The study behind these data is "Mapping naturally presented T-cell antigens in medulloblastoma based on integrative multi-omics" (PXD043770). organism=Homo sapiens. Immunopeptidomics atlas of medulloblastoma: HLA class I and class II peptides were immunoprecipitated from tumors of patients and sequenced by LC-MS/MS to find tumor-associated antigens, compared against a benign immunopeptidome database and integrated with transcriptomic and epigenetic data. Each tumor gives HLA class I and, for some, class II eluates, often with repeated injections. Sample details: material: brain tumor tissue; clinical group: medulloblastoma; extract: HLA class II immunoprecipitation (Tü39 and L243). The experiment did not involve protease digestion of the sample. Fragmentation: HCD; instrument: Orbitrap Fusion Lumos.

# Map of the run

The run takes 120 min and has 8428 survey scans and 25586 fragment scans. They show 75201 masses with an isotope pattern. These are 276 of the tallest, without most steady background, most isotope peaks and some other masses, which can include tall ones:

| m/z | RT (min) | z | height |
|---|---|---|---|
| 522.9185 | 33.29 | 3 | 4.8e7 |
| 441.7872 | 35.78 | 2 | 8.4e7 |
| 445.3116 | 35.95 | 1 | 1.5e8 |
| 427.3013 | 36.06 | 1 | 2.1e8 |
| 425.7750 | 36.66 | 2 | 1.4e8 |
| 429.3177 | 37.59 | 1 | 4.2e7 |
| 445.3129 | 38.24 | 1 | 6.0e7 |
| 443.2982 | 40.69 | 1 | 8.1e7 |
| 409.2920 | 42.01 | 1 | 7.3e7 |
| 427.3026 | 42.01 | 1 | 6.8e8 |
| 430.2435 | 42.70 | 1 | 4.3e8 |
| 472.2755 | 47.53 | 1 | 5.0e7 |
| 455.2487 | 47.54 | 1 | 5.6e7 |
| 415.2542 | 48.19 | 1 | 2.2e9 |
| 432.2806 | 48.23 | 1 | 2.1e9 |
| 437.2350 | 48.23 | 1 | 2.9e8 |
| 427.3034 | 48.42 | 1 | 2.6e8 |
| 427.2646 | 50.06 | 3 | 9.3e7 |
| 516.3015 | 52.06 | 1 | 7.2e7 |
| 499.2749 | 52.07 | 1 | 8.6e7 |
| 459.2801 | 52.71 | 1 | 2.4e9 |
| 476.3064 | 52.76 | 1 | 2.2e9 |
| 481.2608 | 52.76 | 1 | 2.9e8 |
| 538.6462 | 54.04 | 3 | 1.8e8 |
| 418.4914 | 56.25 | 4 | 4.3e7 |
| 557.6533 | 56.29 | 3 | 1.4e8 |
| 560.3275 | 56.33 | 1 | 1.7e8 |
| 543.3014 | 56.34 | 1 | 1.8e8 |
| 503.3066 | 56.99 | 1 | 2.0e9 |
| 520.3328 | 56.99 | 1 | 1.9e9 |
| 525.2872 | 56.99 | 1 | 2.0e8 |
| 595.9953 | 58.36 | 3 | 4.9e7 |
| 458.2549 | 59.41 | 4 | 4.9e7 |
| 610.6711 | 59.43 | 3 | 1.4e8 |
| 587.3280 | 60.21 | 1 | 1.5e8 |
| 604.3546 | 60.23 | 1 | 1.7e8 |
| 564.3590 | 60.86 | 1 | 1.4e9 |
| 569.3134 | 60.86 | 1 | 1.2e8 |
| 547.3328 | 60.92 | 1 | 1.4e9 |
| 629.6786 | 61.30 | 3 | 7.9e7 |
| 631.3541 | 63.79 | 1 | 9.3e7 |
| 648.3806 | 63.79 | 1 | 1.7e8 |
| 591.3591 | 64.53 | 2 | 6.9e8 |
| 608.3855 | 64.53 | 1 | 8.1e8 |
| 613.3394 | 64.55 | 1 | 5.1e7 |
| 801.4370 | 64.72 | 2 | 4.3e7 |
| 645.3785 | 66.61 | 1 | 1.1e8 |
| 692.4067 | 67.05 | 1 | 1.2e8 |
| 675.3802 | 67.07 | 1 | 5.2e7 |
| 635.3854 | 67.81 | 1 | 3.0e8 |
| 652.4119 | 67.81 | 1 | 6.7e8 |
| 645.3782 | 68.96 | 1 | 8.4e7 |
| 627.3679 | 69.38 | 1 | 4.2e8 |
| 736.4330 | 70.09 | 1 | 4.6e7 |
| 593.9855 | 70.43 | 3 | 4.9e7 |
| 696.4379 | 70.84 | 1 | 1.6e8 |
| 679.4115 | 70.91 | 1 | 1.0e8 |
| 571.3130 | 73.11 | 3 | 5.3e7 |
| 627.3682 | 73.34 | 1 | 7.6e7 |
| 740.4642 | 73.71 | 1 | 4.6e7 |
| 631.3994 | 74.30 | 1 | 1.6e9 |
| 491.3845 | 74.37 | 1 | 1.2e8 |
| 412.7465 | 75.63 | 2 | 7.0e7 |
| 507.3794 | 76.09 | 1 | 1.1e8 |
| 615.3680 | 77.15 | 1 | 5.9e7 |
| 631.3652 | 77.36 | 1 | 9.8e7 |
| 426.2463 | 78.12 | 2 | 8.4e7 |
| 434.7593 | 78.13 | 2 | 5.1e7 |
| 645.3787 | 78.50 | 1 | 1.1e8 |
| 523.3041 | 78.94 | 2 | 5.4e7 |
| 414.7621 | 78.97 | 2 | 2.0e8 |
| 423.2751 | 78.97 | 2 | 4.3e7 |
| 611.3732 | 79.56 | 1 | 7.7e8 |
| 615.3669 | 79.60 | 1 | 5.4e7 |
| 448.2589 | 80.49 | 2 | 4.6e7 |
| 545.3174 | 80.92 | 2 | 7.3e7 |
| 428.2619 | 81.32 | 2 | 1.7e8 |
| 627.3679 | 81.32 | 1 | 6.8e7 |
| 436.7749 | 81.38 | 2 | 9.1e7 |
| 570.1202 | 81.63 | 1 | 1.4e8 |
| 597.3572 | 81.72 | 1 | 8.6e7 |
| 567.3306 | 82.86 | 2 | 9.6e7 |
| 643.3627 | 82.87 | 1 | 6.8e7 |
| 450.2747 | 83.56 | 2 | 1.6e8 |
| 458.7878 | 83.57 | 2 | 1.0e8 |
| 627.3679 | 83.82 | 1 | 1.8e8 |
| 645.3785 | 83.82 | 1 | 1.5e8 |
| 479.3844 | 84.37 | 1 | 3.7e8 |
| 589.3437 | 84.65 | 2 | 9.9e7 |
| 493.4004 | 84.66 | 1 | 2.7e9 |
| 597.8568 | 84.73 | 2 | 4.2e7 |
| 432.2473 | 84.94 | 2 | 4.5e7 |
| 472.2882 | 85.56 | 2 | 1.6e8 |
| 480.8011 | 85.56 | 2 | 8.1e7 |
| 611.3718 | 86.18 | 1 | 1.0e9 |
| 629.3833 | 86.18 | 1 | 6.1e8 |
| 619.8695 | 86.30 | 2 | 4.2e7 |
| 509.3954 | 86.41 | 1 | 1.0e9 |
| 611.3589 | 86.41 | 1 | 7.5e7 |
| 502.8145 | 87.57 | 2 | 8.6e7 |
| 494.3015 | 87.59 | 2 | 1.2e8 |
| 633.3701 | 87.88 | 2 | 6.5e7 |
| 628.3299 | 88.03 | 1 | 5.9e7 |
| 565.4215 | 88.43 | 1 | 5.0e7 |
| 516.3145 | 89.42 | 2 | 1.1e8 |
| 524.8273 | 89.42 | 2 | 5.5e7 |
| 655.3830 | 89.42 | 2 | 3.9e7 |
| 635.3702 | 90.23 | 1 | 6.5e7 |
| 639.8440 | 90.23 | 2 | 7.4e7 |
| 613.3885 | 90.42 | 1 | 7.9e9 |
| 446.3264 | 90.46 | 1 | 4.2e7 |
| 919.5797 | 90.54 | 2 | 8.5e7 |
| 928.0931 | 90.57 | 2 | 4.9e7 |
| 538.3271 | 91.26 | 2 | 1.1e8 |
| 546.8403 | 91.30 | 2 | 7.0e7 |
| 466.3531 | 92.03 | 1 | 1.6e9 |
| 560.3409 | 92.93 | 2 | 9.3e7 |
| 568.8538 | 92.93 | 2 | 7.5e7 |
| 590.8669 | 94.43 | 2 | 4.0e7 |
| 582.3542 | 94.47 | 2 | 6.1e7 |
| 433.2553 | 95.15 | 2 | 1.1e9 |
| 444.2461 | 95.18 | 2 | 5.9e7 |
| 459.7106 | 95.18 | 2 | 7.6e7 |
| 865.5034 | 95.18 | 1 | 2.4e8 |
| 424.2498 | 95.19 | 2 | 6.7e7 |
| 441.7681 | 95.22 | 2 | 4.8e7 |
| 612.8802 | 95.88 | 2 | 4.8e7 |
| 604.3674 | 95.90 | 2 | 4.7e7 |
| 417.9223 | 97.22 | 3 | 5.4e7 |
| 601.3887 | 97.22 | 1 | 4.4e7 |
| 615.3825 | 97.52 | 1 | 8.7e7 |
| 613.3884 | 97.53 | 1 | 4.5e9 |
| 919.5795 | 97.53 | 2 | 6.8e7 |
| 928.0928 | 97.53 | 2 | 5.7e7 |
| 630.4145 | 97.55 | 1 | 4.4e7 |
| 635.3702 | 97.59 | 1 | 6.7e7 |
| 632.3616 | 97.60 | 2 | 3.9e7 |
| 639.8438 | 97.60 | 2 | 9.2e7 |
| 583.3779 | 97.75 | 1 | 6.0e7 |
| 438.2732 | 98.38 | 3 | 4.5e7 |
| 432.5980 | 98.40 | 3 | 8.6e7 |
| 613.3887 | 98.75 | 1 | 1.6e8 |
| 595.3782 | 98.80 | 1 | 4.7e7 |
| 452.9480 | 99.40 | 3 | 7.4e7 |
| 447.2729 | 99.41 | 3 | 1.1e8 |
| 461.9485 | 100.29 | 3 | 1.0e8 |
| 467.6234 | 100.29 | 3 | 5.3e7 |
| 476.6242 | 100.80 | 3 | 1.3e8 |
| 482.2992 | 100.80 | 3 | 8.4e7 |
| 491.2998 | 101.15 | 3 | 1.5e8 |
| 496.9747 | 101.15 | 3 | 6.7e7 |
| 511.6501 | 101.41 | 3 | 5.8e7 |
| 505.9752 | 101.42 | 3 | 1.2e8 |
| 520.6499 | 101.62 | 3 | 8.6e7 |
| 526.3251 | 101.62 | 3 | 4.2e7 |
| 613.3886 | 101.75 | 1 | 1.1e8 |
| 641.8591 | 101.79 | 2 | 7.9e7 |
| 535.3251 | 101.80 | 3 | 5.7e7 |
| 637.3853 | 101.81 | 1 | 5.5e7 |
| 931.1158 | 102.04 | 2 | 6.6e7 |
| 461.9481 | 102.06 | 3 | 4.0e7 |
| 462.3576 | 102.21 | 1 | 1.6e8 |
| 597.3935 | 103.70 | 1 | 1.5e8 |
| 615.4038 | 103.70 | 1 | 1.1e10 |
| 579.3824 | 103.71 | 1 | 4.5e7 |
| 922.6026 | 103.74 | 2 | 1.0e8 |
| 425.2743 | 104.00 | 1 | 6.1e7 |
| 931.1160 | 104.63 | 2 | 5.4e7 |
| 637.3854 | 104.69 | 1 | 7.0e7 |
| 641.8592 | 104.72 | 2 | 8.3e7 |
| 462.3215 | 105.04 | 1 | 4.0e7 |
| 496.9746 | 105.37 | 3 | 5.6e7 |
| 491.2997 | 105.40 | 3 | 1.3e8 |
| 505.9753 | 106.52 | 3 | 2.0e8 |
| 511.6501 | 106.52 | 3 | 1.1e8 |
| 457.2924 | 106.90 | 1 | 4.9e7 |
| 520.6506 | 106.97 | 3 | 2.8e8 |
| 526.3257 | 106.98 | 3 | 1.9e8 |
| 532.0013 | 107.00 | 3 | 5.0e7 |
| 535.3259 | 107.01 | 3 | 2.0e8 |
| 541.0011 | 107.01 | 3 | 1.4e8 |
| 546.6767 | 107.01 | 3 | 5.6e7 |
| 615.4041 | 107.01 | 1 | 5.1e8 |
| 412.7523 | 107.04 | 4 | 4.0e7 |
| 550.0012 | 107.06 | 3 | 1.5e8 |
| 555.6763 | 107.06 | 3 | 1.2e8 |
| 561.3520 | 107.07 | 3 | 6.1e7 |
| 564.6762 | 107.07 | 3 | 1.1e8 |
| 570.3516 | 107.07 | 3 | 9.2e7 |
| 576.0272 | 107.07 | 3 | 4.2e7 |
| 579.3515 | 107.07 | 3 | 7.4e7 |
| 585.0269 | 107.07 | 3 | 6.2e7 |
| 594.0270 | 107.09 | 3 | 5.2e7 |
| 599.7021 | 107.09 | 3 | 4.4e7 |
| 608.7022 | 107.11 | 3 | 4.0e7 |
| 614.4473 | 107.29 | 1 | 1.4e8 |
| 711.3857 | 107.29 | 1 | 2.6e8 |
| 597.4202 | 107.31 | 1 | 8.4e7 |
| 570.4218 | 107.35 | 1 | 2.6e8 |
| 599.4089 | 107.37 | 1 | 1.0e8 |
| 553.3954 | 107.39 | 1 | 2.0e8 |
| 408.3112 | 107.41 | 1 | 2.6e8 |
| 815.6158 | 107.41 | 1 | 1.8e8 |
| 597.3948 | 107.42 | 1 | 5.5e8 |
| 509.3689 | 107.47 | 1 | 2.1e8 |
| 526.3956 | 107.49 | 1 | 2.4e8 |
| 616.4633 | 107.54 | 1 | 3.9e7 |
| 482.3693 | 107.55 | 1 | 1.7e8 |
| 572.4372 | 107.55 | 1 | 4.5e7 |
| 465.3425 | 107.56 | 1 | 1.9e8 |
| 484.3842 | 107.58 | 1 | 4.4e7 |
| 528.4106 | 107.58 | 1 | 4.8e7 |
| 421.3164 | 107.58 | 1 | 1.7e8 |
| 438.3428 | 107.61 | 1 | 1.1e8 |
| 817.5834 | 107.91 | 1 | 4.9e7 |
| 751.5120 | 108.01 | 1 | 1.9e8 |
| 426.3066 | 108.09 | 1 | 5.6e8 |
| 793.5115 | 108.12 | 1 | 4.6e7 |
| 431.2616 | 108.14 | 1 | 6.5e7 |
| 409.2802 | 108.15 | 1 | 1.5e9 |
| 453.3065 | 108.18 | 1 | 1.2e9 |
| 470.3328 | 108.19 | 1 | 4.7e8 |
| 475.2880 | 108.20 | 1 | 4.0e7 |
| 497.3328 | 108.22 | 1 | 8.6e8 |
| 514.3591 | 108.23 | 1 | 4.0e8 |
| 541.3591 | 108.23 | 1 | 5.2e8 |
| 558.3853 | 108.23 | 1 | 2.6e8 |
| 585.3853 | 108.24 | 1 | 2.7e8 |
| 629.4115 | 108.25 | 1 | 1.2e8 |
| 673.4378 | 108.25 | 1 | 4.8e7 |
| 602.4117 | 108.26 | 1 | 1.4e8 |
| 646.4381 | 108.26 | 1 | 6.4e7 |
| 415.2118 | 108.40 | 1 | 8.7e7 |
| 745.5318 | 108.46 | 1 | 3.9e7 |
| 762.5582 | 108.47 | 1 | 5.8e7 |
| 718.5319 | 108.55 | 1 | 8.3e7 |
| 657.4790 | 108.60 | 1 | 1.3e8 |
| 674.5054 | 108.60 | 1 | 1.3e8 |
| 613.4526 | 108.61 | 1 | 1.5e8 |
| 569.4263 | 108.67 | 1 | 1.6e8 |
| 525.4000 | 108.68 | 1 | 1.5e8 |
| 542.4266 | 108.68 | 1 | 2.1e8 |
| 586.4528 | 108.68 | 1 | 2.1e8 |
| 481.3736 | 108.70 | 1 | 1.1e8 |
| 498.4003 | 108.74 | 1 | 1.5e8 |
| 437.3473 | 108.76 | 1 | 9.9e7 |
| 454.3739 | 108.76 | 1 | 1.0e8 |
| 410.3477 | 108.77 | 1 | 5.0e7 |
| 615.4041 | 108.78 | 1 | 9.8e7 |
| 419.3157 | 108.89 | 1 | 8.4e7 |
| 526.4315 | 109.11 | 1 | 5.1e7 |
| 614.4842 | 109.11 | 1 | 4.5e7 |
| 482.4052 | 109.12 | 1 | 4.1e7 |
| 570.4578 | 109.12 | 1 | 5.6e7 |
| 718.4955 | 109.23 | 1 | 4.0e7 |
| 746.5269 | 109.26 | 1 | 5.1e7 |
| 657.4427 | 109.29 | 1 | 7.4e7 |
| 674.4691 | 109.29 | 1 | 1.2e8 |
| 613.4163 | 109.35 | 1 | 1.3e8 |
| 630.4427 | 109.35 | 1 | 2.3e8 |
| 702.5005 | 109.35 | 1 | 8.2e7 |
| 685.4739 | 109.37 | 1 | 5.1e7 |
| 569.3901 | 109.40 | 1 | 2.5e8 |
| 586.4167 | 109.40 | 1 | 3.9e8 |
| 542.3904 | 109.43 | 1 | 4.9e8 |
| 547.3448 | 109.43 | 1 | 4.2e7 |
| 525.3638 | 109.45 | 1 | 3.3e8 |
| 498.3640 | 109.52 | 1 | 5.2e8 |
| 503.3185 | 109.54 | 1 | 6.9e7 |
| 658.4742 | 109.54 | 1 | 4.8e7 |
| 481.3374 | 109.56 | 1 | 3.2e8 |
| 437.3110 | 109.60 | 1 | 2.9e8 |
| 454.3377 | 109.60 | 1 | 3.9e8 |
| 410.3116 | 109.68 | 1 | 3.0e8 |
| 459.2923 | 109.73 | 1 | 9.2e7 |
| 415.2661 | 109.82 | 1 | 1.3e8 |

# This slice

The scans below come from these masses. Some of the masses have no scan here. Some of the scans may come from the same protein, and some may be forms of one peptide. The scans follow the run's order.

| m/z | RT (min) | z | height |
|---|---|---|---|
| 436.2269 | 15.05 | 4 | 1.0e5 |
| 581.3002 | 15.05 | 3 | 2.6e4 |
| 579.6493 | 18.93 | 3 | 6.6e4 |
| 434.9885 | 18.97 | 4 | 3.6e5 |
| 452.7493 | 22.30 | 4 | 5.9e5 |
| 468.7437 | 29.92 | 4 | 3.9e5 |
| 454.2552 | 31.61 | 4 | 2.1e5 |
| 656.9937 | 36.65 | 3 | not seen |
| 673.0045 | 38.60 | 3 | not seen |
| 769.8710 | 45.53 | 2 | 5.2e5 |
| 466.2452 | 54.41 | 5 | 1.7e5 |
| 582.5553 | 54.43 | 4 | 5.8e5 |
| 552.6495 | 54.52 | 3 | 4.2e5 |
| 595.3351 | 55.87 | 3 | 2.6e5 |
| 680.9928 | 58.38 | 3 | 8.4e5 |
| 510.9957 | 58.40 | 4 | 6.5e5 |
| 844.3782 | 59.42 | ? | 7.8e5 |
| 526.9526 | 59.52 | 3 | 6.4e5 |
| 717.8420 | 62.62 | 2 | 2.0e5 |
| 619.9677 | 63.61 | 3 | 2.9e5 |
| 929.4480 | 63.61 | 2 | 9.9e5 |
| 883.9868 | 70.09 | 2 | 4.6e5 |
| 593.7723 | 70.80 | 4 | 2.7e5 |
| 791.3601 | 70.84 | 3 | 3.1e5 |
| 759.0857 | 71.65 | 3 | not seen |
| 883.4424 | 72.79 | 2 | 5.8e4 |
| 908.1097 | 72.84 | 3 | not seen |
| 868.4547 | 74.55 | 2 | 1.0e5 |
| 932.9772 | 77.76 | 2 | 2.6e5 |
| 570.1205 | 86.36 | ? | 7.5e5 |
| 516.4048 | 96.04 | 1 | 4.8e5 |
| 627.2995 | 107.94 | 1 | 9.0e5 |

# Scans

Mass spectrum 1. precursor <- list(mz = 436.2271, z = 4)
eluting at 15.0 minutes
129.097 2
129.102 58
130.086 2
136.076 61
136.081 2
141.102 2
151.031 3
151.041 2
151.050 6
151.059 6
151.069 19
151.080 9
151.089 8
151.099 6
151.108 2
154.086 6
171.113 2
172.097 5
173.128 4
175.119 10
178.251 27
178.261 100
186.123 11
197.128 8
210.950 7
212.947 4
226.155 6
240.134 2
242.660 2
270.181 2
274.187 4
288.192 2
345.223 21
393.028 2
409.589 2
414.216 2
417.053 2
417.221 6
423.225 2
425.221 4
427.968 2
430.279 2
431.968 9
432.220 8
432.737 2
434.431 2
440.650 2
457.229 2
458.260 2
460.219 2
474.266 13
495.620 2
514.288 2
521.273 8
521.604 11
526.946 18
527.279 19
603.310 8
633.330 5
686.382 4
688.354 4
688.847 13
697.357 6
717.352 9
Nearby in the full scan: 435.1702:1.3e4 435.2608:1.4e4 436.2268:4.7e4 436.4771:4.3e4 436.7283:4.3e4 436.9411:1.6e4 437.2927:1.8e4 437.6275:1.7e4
Peptide: YGKQYKEKNEEAVR (firm, 99%)
From: Cathepsin S (CTSS, P25774)
Annotation: 175.119 y1 | 274.187 y2 | 345.223 y3 | 474.266 y4 | 603.310 y5 | 717.352 y6 | 423.225 y7++ | 633.330 y10++ | 697.357 y11++ | 526.946 y13+++ | 688.354 y11-H2O++ | 688.847 y11-NH3++ | 460.219 b4-NH3 | 431.968 precursor-NH3++++ | 136.076 Y immonium | 432.220 precursor-NH3++++ 13C | 527.279 y13+++ 13C

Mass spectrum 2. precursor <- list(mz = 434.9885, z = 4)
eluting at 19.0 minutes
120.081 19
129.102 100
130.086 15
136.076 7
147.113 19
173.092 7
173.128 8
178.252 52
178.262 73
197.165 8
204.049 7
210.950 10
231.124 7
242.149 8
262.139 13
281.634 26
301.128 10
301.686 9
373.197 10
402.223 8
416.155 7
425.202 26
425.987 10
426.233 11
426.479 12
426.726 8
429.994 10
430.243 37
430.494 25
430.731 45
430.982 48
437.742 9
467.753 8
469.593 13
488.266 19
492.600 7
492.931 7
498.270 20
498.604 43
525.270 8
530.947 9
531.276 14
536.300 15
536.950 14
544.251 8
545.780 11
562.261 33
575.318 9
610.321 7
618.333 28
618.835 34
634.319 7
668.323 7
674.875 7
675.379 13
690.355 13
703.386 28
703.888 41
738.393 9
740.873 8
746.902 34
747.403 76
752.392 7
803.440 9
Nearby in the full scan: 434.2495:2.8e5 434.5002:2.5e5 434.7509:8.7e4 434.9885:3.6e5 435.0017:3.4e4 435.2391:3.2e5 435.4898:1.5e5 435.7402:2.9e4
Peptide: KKKDFDTALKHYDK (firm, 99%)
From: Stress-induced-phosphoprotein 1 (STIP1, P31948)
Annotation: 147.113 y1 | 262.139 y2 | 425.202 y3 | 562.261 y4 | 281.634 y4++ | 690.355 y5 | 803.440 y6 | 402.223 y6++ | 437.742 y7++ | 488.266 y8++ | 545.780 y9++ | 740.873 y12++ | 536.950 y13+++ | 129.102 b2++ | 467.753 b8++ | 492.600 b12+++ | 530.947 b13+++ | 130.086 y1-NH3 | 544.251 y4-H2O | 242.149 b4-NH3++ | 373.197 b6-NH3++ | 430.731 precursor-NH3++++ | 416.155 int HYD | 120.081 F immonium | 136.076 Y immonium | 430.982 precursor-NH3++++ 13C | 492.931 b12+++ 13C | 531.276 b13+++ 13C

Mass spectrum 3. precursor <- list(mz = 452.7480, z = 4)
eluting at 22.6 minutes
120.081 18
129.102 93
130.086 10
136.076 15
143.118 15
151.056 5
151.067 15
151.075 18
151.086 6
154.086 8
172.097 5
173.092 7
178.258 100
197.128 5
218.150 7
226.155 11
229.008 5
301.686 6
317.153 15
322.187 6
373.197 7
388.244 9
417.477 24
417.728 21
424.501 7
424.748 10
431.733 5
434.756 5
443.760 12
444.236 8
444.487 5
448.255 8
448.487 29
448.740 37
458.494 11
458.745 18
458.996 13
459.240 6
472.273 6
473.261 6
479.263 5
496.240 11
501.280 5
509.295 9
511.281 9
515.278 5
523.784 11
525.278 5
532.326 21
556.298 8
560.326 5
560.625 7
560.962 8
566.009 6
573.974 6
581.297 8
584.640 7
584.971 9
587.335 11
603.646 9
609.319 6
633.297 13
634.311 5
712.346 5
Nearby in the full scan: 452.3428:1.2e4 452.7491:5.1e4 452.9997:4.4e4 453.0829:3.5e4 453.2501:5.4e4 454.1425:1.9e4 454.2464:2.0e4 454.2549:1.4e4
Relative to scan 2, this peptide measures about 71.04 Da heavier. Shared peaks include that scan's b2++. Moved by the same mass, divided by the ion's charge: scan 2's y1 to 218.150 (y2 here), y3 to 496.240 (y4 here), y4 to 633.297 (y5 here), y4++ to 317.153 (y5++ here), y7++ to 473.261 (y8++ here).
Peptide: KKKDFDTALKHYDKA (firm, 99%)
From: Stress-induced-phosphoprotein 1 (STIP1, P31948)
Annotation: 218.150 y2 | 496.240 y4 | 633.297 y5 | 317.153 y5++ | 473.261 y8++ | 523.784 y9++ | 581.297 y10++ | 712.346 y12++ | 560.625 y14+++ | 129.102 b2++ | 373.197 b6-NH3++ | 458.745 b8-H2O++ | 459.240 b8-NH3++ | 448.487 precursor-NH3++++ | 120.081 F immonium | 136.076 Y immonium | 448.740 precursor-NH3++++ 13C | 560.962 y14+++ 13C

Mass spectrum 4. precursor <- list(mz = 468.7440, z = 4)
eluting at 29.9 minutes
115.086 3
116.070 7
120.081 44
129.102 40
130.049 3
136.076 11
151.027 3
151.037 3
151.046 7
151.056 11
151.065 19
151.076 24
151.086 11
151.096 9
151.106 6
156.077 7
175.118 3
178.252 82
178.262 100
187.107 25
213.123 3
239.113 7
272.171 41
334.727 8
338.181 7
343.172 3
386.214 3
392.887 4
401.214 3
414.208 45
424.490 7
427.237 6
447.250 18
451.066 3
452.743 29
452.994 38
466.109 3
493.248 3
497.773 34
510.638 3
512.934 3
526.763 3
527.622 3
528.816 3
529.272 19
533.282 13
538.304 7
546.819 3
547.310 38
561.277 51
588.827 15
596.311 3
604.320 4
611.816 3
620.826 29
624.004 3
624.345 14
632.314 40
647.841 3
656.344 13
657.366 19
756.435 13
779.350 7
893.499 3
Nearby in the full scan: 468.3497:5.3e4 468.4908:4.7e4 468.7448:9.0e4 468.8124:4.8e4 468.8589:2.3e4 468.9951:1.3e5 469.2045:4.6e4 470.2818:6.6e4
Peptide: DRAAFAM[Oxidation]VTHVKQEPR (firm, 99%)
From: Transformation/transcription domain-associated protein (TRRAP, Q9Y4A5)
Annotation: 175.118 y1 | 272.171 y2 | 401.214 y3 | 529.272 y4 | 657.366 y5 | 756.435 y6 | 893.499 y7 | 447.250 y7++ | 497.773 y8++ | 547.310 y9++ | 620.826 y10++ | 656.344 y11++ | 343.172 b3 | 414.208 b4 | 561.277 b5 | 632.314 b6 | 779.350 b7 | 538.304 y9-H2O++ | 588.827 y10-CH4SO++ | 611.816 y10-H2O++ | 624.345 y11-CH4SO++ | 386.214 a4 | 533.282 a5 | 604.320 a6 | 452.743 precursor-CH4SO++++ | 239.113 int TH | 338.181 int VTH | 120.081 F immonium | 452.994 precursor-CH4SO++++ 13C

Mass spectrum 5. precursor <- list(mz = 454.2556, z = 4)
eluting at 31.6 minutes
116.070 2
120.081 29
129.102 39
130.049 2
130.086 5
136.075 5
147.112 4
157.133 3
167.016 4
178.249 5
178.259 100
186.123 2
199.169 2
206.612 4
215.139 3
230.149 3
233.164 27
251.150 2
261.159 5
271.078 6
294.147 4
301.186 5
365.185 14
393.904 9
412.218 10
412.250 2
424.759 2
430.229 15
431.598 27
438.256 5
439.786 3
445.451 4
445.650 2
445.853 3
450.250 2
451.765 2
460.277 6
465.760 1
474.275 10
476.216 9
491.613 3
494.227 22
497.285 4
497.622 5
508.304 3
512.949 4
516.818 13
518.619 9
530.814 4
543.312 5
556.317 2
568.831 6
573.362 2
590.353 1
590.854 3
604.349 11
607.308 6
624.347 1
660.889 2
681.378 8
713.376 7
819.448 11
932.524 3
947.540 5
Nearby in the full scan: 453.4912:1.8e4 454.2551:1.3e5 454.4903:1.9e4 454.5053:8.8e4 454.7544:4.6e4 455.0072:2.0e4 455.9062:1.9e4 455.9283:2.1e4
Peptide: FIKGYTRKAAALEAM[Oxidation]K (firm, 99%)
From: Stress-induced-phosphoprotein 1 (STIP1, P31948)
Annotation: 147.112 y1 | 294.147 y2 | 365.185 y3 | 494.227 y4 | 607.308 y5 | 713.376 y13++ | 518.619 y14+++ | 556.317 y15+++ | 261.159 b2 | 568.831 b10++ | 604.349 b11++ | 660.889 b12++ | 129.102 y1-H2O | 130.086 y1-NH3 | 230.149 y2-CH4SO | 301.186 y3-CH4SO | 430.229 y4-CH4SO | 476.216 y4-H2O | 543.312 y5-CH4SO | 465.760 y9-H2O++ | 681.378 y13-CH4SO++ | 186.123 b3-H2O++ | 233.164 a2 | 438.256 precursor-CH4SO++++ | 120.081 F immonium | 136.075 Y immonium

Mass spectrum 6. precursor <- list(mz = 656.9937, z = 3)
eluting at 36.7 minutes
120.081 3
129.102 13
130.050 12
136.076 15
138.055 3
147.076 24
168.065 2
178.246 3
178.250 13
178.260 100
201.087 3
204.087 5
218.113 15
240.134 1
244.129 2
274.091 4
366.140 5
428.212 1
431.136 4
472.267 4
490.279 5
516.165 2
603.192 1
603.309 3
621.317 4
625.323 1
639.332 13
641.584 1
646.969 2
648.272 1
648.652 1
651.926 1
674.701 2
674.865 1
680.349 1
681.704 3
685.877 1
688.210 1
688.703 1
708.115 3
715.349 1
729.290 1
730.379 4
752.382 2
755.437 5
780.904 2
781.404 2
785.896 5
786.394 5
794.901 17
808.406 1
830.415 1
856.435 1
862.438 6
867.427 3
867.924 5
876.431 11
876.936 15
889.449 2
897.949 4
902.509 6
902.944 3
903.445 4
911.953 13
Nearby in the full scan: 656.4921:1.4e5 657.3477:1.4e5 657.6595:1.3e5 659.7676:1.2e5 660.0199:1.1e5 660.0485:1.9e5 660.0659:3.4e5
Peptide: EKRELVFKEDGQEYAQ (good, 90%)
From: Eukaryotic translation initiation factor 1A, Y-chromosomal (EIF1AY, O14602) (or a close relative)
Annotation: 147.076 y1 | 218.113 y2 | 755.437 b6 | 902.509 b7 | 730.379 b12++ | 794.901 b13++ | 876.431 b14++ | 911.953 b15++ | 130.050 y1-NH3 | 201.087 y2-NH3 | 240.134 b2-H2O | 785.896 b13-H2O++ | 786.394 b13-NH3++ | 867.427 b14-H2O++ | 867.924 b14-NH3++ | 902.944 b15-H2O++ | 903.445 b15-NH3++ | 120.081 F immonium | 136.076 Y immonium | 876.936 b14++ 13C

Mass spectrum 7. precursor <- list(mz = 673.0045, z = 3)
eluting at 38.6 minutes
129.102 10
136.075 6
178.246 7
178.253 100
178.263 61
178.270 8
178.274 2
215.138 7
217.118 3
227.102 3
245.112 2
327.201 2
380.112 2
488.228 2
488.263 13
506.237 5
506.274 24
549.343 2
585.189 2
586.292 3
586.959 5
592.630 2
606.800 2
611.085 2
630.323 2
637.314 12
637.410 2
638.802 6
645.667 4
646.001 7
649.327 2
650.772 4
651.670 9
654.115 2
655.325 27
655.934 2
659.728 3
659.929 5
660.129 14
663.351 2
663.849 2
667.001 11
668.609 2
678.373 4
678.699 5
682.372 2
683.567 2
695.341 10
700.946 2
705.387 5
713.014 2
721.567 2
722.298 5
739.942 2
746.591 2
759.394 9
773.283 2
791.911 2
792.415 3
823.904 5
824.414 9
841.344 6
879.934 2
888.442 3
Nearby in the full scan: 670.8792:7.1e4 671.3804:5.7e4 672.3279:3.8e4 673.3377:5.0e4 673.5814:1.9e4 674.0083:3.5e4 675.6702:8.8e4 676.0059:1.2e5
Peptide: none found

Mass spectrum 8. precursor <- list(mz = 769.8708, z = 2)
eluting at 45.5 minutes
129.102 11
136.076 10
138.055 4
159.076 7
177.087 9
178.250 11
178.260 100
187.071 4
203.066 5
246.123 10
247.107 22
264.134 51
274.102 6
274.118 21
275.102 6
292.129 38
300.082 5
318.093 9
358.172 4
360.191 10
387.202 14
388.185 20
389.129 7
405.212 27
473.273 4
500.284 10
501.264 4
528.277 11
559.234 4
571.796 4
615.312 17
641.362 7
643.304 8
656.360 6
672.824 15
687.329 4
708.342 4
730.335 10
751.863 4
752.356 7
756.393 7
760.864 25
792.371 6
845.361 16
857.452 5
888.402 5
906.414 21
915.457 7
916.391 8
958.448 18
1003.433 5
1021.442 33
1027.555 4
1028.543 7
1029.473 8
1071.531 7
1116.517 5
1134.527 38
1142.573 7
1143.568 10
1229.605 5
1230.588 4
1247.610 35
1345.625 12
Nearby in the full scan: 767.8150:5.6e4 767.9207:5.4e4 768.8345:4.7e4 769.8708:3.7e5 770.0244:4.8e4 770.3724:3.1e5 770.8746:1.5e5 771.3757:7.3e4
Peptide: QYIIDNKGIDSDAS (firm, 99%)
From: Cathepsin S (CTSS, P25774)
Annotation: 177.087 y2 | 792.371 y8 | 906.414 y9 | 1021.442 y10 | 1134.527 y11 | 292.129 b2 | 405.212 b3 | 159.076 y2-H2O | 274.102 y3-H2O | 888.402 y9-H2O | 1003.433 y10-H2O | 1116.517 y11-H2O | 274.118 b2-H2O | 275.102 b2-NH3 | 387.202 b3-H2O | 388.185 b3-NH3 | 500.284 b4-H2O | 615.312 b5-H2O | 730.335 b6-NH3 | 857.452 b7-H2O | 915.457 b8-NH3 | 1027.555 b9-H2O | 1028.543 b9-NH3 | 1142.573 b10-H2O | 1143.568 b10-NH3 | 571.796 b10-H2O++ | 1229.605 b11-H2O | 1230.588 b11-NH3 | 1345.625 b12-NH3 | 672.824 b12-H2O++ | 708.342 b13-H2O++ | 264.134 a2 | 760.864 precursor-H2O++ | 187.071 int DA | 203.066 int DS | 300.082 int DSD-H2O | 318.093 int DSD | 358.172 int DNK | 389.129 int DSDA | 136.076 Y immonium

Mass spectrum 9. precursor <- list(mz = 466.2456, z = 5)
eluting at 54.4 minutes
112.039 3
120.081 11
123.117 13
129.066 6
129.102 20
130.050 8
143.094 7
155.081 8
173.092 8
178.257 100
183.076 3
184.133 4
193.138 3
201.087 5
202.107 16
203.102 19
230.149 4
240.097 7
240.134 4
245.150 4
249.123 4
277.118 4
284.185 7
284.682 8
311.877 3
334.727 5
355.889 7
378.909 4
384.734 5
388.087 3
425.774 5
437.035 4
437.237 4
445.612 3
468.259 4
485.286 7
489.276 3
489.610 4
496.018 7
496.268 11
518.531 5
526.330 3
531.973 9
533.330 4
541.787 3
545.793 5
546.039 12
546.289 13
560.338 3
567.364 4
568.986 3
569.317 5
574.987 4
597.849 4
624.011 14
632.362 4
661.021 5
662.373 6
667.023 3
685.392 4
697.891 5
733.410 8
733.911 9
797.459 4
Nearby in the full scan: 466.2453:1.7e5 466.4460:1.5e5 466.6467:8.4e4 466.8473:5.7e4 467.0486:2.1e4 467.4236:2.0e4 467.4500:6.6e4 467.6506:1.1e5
Peptide: [Acetyl]-SQAEFEKAAEEVRHLKTKPS (firm, 99%)
From: Acyl-CoA-binding protein (DBI, P07108)
Annotation: 203.102 y2 | 560.338 y5 | 533.330 y9++ | 355.889 y9+++ | 597.849 y10++ | 662.373 y11++ | 697.891 y12++ | 733.410 y13++ | 489.276 y13+++ | 797.459 y14++ | 531.973 y14+++ | 574.987 y15+++ | 624.011 y16+++ | 667.023 y17+++ | 130.050 b1 | 240.097 b2-H2O | 120.081 F immonium | 489.610 y13+++ 13C | 733.911 y13++ 13C

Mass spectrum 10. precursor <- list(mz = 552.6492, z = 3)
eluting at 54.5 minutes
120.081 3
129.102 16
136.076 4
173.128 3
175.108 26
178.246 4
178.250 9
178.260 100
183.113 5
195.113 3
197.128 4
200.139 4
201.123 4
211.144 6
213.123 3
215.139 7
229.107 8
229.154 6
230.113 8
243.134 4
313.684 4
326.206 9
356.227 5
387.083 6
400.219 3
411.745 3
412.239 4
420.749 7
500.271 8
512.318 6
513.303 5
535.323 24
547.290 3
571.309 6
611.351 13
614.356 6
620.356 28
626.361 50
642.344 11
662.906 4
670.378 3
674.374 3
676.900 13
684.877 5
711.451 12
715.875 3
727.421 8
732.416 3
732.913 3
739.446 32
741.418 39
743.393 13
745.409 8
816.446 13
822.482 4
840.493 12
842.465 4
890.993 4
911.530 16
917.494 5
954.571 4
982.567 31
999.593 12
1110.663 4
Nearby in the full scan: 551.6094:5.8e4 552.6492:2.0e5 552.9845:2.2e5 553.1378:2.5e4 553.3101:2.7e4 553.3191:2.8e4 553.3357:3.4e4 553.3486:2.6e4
Peptide: LRELNITAAKEIEVG (firm, 99%)
From: Small ribosomal subunit protein eS7 (RPS7, P62081)
Annotation: 175.108 y2 | 674.374 y6 | 745.409 y7 | 816.446 y8 | 917.494 y9 | 512.318 b4 | 626.361 b5 | 313.684 b5++ | 739.446 b6 | 840.493 b7 | 420.749 b7++ | 911.530 b8 | 982.567 b9 | 1110.663 b10 | 620.356 b11++ | 676.900 b12++ | 741.418 b13++ | 684.877 y13-H2O++ | 822.482 b7-H2O | 411.745 b7-H2O++ | 412.239 b7-NH3++ | 611.351 b11-H2O++ | 732.416 b13-H2O++ | 732.913 b13-NH3++ | 711.451 a6 | 954.571 a9 | 197.128 int IT-H2O | 200.139 int AK | 215.139 int IT | 243.134 int EL | 400.219 int NITA | 500.271 int KEIE

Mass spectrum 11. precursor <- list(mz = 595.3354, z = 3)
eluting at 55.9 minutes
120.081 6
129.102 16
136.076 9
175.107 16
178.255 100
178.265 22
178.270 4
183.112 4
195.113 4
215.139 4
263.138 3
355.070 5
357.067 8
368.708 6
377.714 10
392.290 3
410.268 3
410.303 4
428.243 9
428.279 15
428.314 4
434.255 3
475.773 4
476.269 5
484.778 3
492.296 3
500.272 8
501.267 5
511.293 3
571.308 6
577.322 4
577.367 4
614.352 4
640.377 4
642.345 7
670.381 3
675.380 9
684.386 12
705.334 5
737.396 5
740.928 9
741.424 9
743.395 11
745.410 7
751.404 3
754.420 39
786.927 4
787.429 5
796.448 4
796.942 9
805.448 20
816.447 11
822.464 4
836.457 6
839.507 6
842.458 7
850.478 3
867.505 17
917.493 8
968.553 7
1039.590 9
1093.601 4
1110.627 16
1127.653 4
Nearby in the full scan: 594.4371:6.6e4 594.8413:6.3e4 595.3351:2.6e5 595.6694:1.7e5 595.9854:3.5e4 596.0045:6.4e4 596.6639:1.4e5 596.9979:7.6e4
Compared with scan 10, the neutral mass is about 128.06 Da heavier. Shared peaks include scan 10's y2, y7, y8 and y9. Shifted by that mass, divided by the ion's charge: scan 10's b4 to 640.377 (b5 here), b5 to 754.420 (b6 here), b5++ to 377.714 (b6++ here), b6 to 867.505 (b7 here), b7 to 968.553 (b8 here).
Peptide: QLRELNITAAKEIEVG (firm, 99%)
From: Small ribosomal subunit protein eS7 (RPS7, P62081)
Annotation: 175.107 y2 | 745.410 y7 | 816.447 y8 | 917.493 y9 | 640.377 b5 | 754.420 b6 | 377.714 b6++ | 867.505 b7 | 434.255 b7++ | 968.553 b8 | 484.778 b8++ | 1039.590 b9 | 1110.627 b10 | 684.386 b12++ | 740.928 b13++ | 805.448 b14++ | 737.396 b6-NH3 | 368.708 b6-H2O++ | 850.478 b7-NH3 | 475.773 b8-H2O++ | 476.269 b8-NH3++ | 511.293 b9-H2O++ | 1093.601 b10-NH3 | 675.380 b12-H2O++ | 796.448 b14-H2O++ | 796.942 b14-NH3++ | 839.507 a7 | 215.139 int IT | 500.272 int KEIE | 741.424 b13++ 13C

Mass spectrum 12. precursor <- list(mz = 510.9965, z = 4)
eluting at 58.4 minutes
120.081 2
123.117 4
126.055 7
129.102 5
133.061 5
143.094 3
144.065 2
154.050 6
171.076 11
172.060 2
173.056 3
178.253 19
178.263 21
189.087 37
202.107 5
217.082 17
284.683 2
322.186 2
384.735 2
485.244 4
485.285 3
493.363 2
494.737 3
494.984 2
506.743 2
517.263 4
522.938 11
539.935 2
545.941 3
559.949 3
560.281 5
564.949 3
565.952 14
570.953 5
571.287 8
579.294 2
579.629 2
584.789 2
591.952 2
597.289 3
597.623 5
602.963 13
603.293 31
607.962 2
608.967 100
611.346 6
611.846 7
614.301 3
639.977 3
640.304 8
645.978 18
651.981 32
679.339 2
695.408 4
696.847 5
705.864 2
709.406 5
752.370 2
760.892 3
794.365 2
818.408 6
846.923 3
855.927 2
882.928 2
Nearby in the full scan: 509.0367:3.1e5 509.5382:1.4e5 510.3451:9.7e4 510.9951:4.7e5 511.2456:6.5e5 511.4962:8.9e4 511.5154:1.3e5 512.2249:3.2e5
Peptide: SEEEIREAFRVFDKDGN (firm, 99%)
From: Calmodulin-1 (CALM1, P0DP23)
Annotation: 133.061 y1 | 794.365 y7 | 584.789 y10++ | 485.244 y12+++ | 522.938 y13+++ | 565.952 y14+++ | 608.967 y15+++ | 651.981 y16+++ | 217.082 b2 | 579.629 b14+++ | 173.056 y2-NH3 | 640.304 y11-H2O++ | 189.087 a2 | 506.743 precursor-NH3++++ | 120.081 F immonium

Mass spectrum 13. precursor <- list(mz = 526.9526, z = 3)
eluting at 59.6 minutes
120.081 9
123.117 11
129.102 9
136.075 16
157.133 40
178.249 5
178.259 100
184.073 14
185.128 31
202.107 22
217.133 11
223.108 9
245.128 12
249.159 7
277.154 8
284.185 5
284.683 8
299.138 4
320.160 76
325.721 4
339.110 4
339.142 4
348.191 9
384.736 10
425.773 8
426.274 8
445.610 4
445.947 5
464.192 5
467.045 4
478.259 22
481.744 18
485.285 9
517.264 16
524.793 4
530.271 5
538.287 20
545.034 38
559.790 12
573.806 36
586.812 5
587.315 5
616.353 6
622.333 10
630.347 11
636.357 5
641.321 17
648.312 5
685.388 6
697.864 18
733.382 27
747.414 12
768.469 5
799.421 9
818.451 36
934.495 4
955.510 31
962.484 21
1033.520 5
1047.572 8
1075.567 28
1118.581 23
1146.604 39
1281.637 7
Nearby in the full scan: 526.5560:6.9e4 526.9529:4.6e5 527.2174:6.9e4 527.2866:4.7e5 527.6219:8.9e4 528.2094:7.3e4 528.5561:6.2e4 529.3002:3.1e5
Peptide: IAIYYHASRAIPFG (firm, 99%)
From: Transmembrane 9 superfamily member 3 (TM9SF3, Q9HD45)
Annotation: 223.108 y2 | 320.160 y3 | 747.414 y7 | 818.451 y8 | 955.510 y9 | 478.259 y9++ | 1118.581 y10 | 559.790 y10++ | 1281.637 y11 | 641.321 y11++ | 697.864 y12++ | 733.382 y13++ | 185.128 b2 | 1075.567 b9 | 538.287 b9++ | 1146.604 b10 | 573.806 b10++ | 630.347 b11++ | 157.133 a2 | 1047.572 a9 | 217.133 int PF-CO | 245.128 int PF | 249.159 int IY-CO | 277.154 int IY | 348.191 int AIY | 464.192 int YYH | 120.081 F immonium | 136.075 Y immonium

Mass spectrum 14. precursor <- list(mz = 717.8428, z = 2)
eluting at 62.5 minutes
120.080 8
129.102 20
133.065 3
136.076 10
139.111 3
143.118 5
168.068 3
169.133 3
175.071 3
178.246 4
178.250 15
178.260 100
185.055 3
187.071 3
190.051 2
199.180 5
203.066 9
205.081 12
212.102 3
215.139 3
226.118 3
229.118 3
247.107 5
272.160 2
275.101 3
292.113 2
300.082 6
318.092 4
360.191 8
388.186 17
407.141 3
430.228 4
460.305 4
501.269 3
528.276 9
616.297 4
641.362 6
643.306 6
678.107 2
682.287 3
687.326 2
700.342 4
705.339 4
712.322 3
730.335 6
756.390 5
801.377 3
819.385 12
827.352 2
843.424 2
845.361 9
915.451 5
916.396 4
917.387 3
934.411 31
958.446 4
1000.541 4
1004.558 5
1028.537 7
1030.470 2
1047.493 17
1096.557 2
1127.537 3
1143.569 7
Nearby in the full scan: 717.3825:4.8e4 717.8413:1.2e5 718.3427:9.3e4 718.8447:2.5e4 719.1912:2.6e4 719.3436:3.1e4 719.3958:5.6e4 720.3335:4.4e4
Peptide: [Gln->pyro-Glu]-QYIIDNKGIDSDA (firm, 99%)
From: Cathepsin S (CTSS, P25774)
Annotation: 205.081 y2 | 292.113 y3 | 407.141 y4 | 705.339 y7 | 819.385 y8 | 934.411 y9 | 1047.493 y10 | 275.101 b2 | 388.186 b3 | 501.269 b4 | 616.297 b5 | 730.335 b6 | 915.451 b8 | 1028.537 b9 | 1143.569 b10 | 187.071 y2-H2O | 687.326 y7-H2O | 801.377 y8-H2O | 916.396 y9-H2O | 917.387 y9-NH3 | 1030.470 y10-NH3 | 712.322 b6-H2O | 247.107 a2 | 360.191 a3 | 1000.541 a9 | 300.082 int DSD-H2O | 318.092 int DSD | 136.076 Y immonium

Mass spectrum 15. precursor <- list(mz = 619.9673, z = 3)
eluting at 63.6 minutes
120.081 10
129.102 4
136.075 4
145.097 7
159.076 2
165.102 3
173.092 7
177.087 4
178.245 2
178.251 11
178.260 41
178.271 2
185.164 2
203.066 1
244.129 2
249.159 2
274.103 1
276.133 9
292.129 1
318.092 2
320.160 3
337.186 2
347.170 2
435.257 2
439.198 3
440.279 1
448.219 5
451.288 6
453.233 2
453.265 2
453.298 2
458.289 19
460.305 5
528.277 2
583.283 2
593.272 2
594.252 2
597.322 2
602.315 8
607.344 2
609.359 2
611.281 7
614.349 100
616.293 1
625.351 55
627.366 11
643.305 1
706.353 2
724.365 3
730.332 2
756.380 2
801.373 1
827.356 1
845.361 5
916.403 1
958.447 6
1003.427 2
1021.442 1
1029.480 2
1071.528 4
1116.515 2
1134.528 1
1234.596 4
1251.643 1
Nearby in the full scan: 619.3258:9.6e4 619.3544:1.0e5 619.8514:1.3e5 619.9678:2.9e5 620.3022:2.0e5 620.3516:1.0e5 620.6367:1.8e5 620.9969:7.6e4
Against scan 8, this peptide measures about 319.15 Da heavier. Shared peaks include that scan's y2, y10 and y11. Shifted by that mass: that scan's b2 to 611.281 (b5 here), b3 to 724.365 (b6 here).
Peptide: TAFQYIIDNKGIDSDAS (firm, 99%)
From: Cathepsin S (CTSS, P25774)
Annotation: 177.087 y2 | 1021.442 y10 | 1134.528 y11 | 173.092 b2 | 320.160 b3 | 448.219 b4 | 611.281 b5 | 724.365 b6 | 1251.643 b11 | 159.076 y2-H2O | 274.103 y3-H2O | 1003.427 y10-H2O | 1116.515 y11-H2O | 593.272 b5-H2O | 594.252 b5-NH3 | 706.353 b6-H2O | 145.097 a2 | 583.283 a5 | 120.081 F immonium | 136.075 Y immonium

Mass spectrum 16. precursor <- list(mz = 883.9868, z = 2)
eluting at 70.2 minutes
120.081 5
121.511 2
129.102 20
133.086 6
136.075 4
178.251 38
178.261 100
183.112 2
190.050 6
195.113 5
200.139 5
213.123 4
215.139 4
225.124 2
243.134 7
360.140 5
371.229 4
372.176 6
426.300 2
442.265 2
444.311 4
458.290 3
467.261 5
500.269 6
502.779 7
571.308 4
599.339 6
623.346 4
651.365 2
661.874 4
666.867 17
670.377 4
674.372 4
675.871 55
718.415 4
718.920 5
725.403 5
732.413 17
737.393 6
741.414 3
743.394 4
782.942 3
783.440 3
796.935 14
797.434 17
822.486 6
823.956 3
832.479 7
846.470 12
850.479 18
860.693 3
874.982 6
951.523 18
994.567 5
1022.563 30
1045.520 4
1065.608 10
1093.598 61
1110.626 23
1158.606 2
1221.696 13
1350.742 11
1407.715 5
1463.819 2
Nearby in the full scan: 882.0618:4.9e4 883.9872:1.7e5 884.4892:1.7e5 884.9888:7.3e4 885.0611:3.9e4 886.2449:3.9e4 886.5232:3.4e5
Compared with scan 11, the neutral mass is about 17.03 Da lighter. Shifted by that mass: scan 11's b5 to 623.346, b6 to 737.393, b7 to 850.479, b8 to 951.523, b9 to 1022.563.
Peptide: [Gln->pyro-Glu]-QLRELNITAAKEIEVG (firm, 99%)
From: Small ribosomal subunit protein eS7 (RPS7, P62081)
Annotation: 674.372 y6 | 225.124 b2 | 623.346 b5 | 737.393 b6 | 850.479 b7 | 951.523 b8 | 1022.563 b9 | 1093.598 b10 | 1221.696 b11 | 1350.742 b12 | 675.871 b12++ | 1463.819 b13 | 732.413 b13++ | 796.935 b14++ | 846.470 b15++ | 467.261 b8-H2O++ | 502.779 b9-H2O++ | 666.867 b12-H2O++ | 822.486 a7 | 994.567 a9 | 1065.608 a10 | 874.982 precursor-H2O++ | 200.139 int AK | 215.139 int IT | 243.134 int EL | 371.229 int KEI | 372.176 int EIE | 442.265 int LNIT | 500.269 int KEIE | 797.434 b14++ 13C

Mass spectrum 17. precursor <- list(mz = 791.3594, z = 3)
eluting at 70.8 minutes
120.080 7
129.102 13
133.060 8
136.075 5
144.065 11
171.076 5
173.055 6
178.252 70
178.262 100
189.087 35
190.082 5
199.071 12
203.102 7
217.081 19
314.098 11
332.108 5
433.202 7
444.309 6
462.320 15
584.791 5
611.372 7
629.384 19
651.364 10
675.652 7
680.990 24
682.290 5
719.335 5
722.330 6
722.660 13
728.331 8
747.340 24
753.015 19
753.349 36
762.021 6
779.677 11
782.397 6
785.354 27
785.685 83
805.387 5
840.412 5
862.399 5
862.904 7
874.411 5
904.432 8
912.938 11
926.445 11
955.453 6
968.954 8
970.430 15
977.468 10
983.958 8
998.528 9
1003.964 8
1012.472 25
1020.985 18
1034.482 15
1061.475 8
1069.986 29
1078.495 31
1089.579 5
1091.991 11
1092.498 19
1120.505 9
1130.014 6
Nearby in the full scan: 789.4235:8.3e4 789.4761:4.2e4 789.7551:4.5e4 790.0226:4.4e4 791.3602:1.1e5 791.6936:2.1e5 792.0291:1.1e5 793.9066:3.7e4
Compared with scan 12, this peptide measures about 331.10 Da heavier. Recurring here: scan 12's y1 and y10++. Moved by the same mass, divided by the ion's charge: scan 12's y15+++ to 719.335 (y18+++ here).
Peptide: DTDSEEEIREAFRVFDKDGN (good, 90%)
From: Calmodulin-1 (CALM1, P0DP23)
Annotation: 133.060 y1 | 190.082 y2 | 433.202 y4 | 584.791 y10++ | 977.468 y16++ | 1020.985 y17++ | 680.990 y17+++ | 1078.495 y18++ | 719.335 y18+++ | 753.015 y19+++ | 217.081 b2 | 332.108 b3 | 970.430 b16++ | 1034.482 b17++ | 1091.991 b18++ | 1120.505 b19++ | 173.055 y2-NH3 | 904.432 y15-NH3++ | 968.954 y16-NH3++ | 1012.472 y17-NH3++ | 1069.986 y18-NH3++ | 199.071 b2-H2O | 314.098 b3-H2O | 189.087 a2 | 785.354 precursor-H2O+++ | 785.685 precursor-NH3+++ | 120.080 F immonium | 753.349 y19+++ 13C | 1092.498 b18++ 13C

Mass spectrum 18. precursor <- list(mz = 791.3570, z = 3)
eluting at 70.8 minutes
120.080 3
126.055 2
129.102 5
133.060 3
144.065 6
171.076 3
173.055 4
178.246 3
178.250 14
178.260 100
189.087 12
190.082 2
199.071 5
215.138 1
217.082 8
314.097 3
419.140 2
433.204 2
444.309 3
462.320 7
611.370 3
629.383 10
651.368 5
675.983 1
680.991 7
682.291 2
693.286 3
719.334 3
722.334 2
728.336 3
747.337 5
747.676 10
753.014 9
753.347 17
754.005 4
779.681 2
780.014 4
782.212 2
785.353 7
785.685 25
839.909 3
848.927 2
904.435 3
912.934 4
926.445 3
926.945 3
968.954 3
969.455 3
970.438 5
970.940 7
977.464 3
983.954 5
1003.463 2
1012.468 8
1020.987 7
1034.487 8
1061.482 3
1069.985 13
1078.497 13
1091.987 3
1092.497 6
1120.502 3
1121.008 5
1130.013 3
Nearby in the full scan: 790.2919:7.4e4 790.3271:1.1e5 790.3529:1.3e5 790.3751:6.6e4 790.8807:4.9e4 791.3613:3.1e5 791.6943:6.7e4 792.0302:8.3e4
Same precursor as scan 17 and at about the same time. Recurring here: that scan's y2, y4, y16++, y17++, y17+++, y18++, y18+++ and y19+++.
Peptide: DTDSEEEIREAFRVFDKDGN (good, 90%)
From: Calmodulin-1 (CALM1, P0DP23)
Annotation: 133.060 y1 | 190.082 y2 | 433.204 y4 | 977.464 y16++ | 1020.987 y17++ | 680.991 y17+++ | 1078.497 y18++ | 719.334 y18+++ | 753.014 y19+++ | 217.082 b2 | 419.140 b4 | 912.934 b15++ | 970.438 b16++ | 1034.487 b17++ | 1091.987 b18++ | 1120.502 b19++ | 173.055 y2-NH3 | 839.909 y14-NH3++ | 904.435 y15-NH3++ | 968.954 y16-NH3++ | 1012.468 y17-NH3++ | 1069.985 y18-NH3++ | 199.071 b2-H2O | 314.097 b3-H2O | 189.087 a2 | 785.353 precursor-H2O+++ | 785.685 precursor-NH3+++ | 120.080 F immonium | 753.347 y19+++ 13C | 969.455 y16-NH3++ 13C | 970.940 b16++ 13C | 1092.497 b18++ 13C | 1121.008 b19++ 13C

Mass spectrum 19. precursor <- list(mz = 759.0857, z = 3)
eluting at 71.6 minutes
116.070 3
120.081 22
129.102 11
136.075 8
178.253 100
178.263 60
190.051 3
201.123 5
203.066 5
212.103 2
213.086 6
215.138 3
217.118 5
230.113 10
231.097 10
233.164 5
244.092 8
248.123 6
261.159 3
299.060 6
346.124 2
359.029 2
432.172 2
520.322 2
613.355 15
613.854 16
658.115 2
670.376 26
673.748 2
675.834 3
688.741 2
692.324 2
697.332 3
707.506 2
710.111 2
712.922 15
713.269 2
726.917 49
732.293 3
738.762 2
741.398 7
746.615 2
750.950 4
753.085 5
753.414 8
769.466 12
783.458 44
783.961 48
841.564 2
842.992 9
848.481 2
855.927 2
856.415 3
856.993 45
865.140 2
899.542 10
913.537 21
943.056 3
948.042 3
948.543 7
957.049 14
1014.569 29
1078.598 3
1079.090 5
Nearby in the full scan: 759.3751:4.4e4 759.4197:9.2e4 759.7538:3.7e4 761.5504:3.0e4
Peptide: VRRQATTIIADNIIFLSDQT (firm, 99%)
From: Single-stranded DNA-binding protein, mitochondrial (SSBP1, Q04837)
Annotation: 248.123 y2 | 520.322 b9++ | 613.355 b11++ | 670.376 b12++ | 726.917 b13++ | 783.458 b14++ | 856.993 b15++ | 913.537 b16++ | 957.049 b17++ | 1014.569 b18++ | 1078.598 b19++ | 230.113 y2-H2O | 231.097 y2-NH3 | 346.124 y3-NH3 | 432.172 y4-H2O | 692.324 y6-H2O | 120.081 b2-NH3++ | 848.481 b15-NH3++ | 948.042 b17-H2O++ | 948.543 b17-NH3++ | 753.085 precursor-H2O+++ | 753.414 precursor-NH3+++ | 201.123 int LS | 203.066 int SD | 215.138 int TI | 233.164 int IF-CO | 244.092 int DQ | 261.159 int IF | 613.854 b11++ 13C | 783.961 b14++ 13C | 1079.090 b19++ 13C

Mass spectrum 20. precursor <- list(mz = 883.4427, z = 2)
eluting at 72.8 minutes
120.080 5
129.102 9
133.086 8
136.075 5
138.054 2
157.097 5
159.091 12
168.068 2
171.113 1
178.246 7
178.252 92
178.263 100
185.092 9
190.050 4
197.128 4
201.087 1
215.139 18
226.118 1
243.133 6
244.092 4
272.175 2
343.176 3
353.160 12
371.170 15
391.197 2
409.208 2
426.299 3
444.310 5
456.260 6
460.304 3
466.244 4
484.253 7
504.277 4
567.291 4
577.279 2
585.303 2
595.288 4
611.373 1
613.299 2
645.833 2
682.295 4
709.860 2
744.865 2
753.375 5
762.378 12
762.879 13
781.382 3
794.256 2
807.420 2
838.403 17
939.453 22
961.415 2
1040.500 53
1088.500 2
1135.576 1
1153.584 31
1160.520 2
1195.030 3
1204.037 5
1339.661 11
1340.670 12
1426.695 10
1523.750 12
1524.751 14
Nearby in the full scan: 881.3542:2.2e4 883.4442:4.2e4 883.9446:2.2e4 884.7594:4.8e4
Peptide: ELPSWLTTGNYRIES (firm, 99%)
From: Ganglioside GM2 activator (GM2A, P17900)
Annotation: 504.277 y4 | 781.382 y6 | 838.403 y7 | 939.453 y8 | 1040.500 y9 | 1153.584 y10 | 1339.661 y11 | 1426.695 y12 | 1523.750 y13 | 762.378 y13++ | 243.133 b2 | 613.299 b5 | 709.860 b12++ | 1135.576 y10-H2O | 753.375 y13-H2O++ | 409.208 b4-H2O | 595.288 b5-H2O | 215.139 a2 | 585.303 a5 | 353.160 int PSW-H2O | 371.170 int PSW | 484.253 int LPSW | 136.075 Y immonium | 159.091 W immonium | 762.879 y13++ 13C | 1340.670 y11 13C | 1524.751 y13 13C

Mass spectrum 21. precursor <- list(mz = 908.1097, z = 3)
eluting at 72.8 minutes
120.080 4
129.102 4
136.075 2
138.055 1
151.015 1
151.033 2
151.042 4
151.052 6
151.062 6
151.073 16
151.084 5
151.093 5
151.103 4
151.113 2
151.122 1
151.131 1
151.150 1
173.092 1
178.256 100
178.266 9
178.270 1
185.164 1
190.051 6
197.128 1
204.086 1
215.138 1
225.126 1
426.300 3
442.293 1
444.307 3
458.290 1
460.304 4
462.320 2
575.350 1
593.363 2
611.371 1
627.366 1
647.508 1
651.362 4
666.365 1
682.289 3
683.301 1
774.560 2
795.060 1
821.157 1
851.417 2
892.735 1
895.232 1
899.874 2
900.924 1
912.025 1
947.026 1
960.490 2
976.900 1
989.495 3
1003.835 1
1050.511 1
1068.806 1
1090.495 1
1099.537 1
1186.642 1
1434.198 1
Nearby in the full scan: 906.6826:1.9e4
Peptide: not identified

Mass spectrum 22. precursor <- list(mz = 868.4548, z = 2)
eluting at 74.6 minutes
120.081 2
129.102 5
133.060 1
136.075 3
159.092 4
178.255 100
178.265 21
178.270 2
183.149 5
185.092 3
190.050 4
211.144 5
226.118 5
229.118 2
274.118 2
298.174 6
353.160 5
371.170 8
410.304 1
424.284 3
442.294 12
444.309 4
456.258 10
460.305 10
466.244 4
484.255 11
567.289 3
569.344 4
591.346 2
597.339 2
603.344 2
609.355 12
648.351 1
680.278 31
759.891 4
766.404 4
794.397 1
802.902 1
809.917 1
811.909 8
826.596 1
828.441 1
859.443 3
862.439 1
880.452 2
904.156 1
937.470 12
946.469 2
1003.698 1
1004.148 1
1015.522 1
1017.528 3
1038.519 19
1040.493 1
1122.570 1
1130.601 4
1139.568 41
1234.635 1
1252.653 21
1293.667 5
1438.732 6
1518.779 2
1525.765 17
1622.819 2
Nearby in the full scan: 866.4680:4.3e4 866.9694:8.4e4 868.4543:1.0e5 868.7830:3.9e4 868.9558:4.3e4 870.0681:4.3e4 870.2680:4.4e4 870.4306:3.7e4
Peptide: LPSWLTTGNYRIESV (firm, 98%)
From: Ganglioside GM2 activator (GM2A, P17900)
Annotation: 603.344 y5 | 766.404 y6 | 880.452 y7 | 937.470 y8 | 1038.519 y9 | 1139.568 y10 | 1252.653 y11 | 1438.732 y12 | 1525.765 y13 | 1622.819 y14 | 811.909 y14++ | 211.144 b2 | 298.174 b3 | 484.255 b4 | 597.339 b5 | 809.917 b14++ | 862.439 y7-H2O | 1234.635 y11-H2O | 802.902 y14-H2O++ | 466.244 b4-H2O | 183.149 a2 | 456.258 a4 | 569.344 a5 | 859.443 precursor-H2O++ | 353.160 int PSW-H2O | 371.170 int PSW | 136.075 Y immonium | 159.092 W immonium

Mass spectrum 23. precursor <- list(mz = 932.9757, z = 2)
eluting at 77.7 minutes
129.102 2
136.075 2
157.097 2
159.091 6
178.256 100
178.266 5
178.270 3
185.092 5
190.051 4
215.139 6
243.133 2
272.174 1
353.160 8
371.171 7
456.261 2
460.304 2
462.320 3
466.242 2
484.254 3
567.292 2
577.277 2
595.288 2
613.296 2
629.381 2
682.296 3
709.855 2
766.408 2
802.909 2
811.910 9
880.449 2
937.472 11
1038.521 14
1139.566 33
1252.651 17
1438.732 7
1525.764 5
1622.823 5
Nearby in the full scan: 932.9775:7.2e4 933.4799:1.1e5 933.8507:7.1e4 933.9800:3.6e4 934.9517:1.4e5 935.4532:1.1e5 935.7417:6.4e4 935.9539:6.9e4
Against scan 20, this peptide measures about 99.07 Da heavier. Shared peaks include that scan's b2, b5 and b12++. Moved by the same mass: scan 20's y6 to 880.449 (y7 here), y7 to 937.472 (y8 here), y8 to 1038.521 (y9 here), y9 to 1139.566 (y10 here), y10 to 1252.651 (y11 here).
Peptide: ELPSWLTTGNYRIESV (firm, 99%)
From: Ganglioside GM2 activator (GM2A, P17900)
Annotation: 766.408 y6 | 880.449 y7 | 937.472 y8 | 1038.521 y9 | 1139.566 y10 | 1252.651 y11 | 1438.732 y12 | 1525.764 y13 | 1622.823 y14 | 811.910 y14++ | 243.133 b2 | 613.296 b5 | 709.855 b12++ | 802.909 y14-H2O++ | 595.288 b5-H2O | 215.139 a2 | 157.097 int PS-CO | 185.092 int PS | 353.160 int PSW-H2O | 371.171 int PSW | 484.254 int LPSW | 136.075 Y immonium | 159.091 W immonium

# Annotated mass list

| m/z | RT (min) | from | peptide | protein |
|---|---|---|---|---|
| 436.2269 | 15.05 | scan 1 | YGKQYKEKNEEAVR | CTSS |
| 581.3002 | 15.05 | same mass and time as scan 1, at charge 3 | YGKQYKEKNEEAVR | CTSS |
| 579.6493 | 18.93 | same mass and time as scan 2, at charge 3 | KKKDFDTALKHYDK | STIP1 |
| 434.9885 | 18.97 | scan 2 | KKKDFDTALKHYDK | STIP1 |
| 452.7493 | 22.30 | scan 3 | KKKDFDTALKHYDKA | STIP1 |
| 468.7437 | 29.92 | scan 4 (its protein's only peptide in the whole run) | DRAAFAM[Oxidation]VTHVKQEPR | TRRAP (rests on one peptide) |
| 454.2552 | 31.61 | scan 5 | FIKGYTRKAAALEAM[Oxidation]K | STIP1 |
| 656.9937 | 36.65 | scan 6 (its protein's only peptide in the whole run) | EKRELVFKEDGQEYAQ | EIF1AY (or a close relative) (rests on one peptide) |
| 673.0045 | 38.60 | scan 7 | unassigned | - |
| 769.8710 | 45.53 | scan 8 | QYIIDNKGIDSDAS | CTSS |
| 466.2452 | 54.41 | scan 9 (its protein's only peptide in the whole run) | [Acetyl]-SQAEFEKAAEEVRHLKTKPS | DBI (rests on one peptide) |
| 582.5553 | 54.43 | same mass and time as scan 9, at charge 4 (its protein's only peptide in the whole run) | [Acetyl]-SQAEFEKAAEEVRHLKTKPS | DBI (rests on one peptide) |
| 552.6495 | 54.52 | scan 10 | LRELNITAAKEIEVG | RPS7 |
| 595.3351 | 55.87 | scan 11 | QLRELNITAAKEIEVG | RPS7 |
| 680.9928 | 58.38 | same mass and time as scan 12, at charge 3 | SEEEIREAFRVFDKDGN | CALM1 |
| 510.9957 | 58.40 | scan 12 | SEEEIREAFRVFDKDGN | CALM1 |
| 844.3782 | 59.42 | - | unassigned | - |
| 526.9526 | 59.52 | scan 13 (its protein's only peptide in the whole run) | IAIYYHASRAIPFG | TM9SF3 (rests on one peptide) |
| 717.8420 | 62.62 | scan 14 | [Gln->pyro-Glu]-QYIIDNKGIDSDA | CTSS |
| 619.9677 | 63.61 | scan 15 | TAFQYIIDNKGIDSDAS | CTSS |
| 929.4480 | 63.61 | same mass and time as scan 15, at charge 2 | TAFQYIIDNKGIDSDAS | CTSS |
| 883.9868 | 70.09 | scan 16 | [Gln->pyro-Glu]-QLRELNITAAKEIEVG | RPS7 |
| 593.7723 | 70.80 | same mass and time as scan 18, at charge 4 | DTDSEEEIREAFRVFDKDGN | CALM1 |
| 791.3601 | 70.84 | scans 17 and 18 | DTDSEEEIREAFRVFDKDGN | CALM1 |
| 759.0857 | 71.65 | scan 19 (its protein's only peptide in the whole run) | VRRQATTIIADNIIFLSDQT | SSBP1 (rests on one peptide) |
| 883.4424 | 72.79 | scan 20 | ELPSWLTTGNYRIES | GM2A |
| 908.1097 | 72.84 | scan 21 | unassigned | - |
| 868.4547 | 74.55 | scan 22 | LPSWLTTGNYRIESV | GM2A |
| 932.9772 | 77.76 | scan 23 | ELPSWLTTGNYRIESV | GM2A |
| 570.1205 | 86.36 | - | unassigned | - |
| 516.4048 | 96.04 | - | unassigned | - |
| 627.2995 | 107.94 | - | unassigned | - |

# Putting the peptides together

- Scans 1, 8, 14 and 15: 4 peptides of Cathepsin S (CTSS, P25774). These scans cover residues 35-48 and 187-203 of its 331 residues.
- Scans 2, 3 and 5: 3 peptides of Stress-induced-phosphoprotein 1 (STIP1, P31948). These scans cover residues 237-251 and 427-442 of its 543 residues.
- Scans 10, 11 and 16: 2 peptides of Small ribosomal subunit protein eS7 (RPS7, P62081). These scans cover residues 39-54 of its 194 residues.
- Scans 12, 17 and 18: 2 peptides of Calmodulin-1 (CALM1, P0DP23). These scans cover residues 79-98 of its 149 residues.
- Scans 20, 22 and 23: 3 peptides of Ganglioside GM2 activator (GM2A, P17900). These scans cover residues 158-173 of its 193 residues.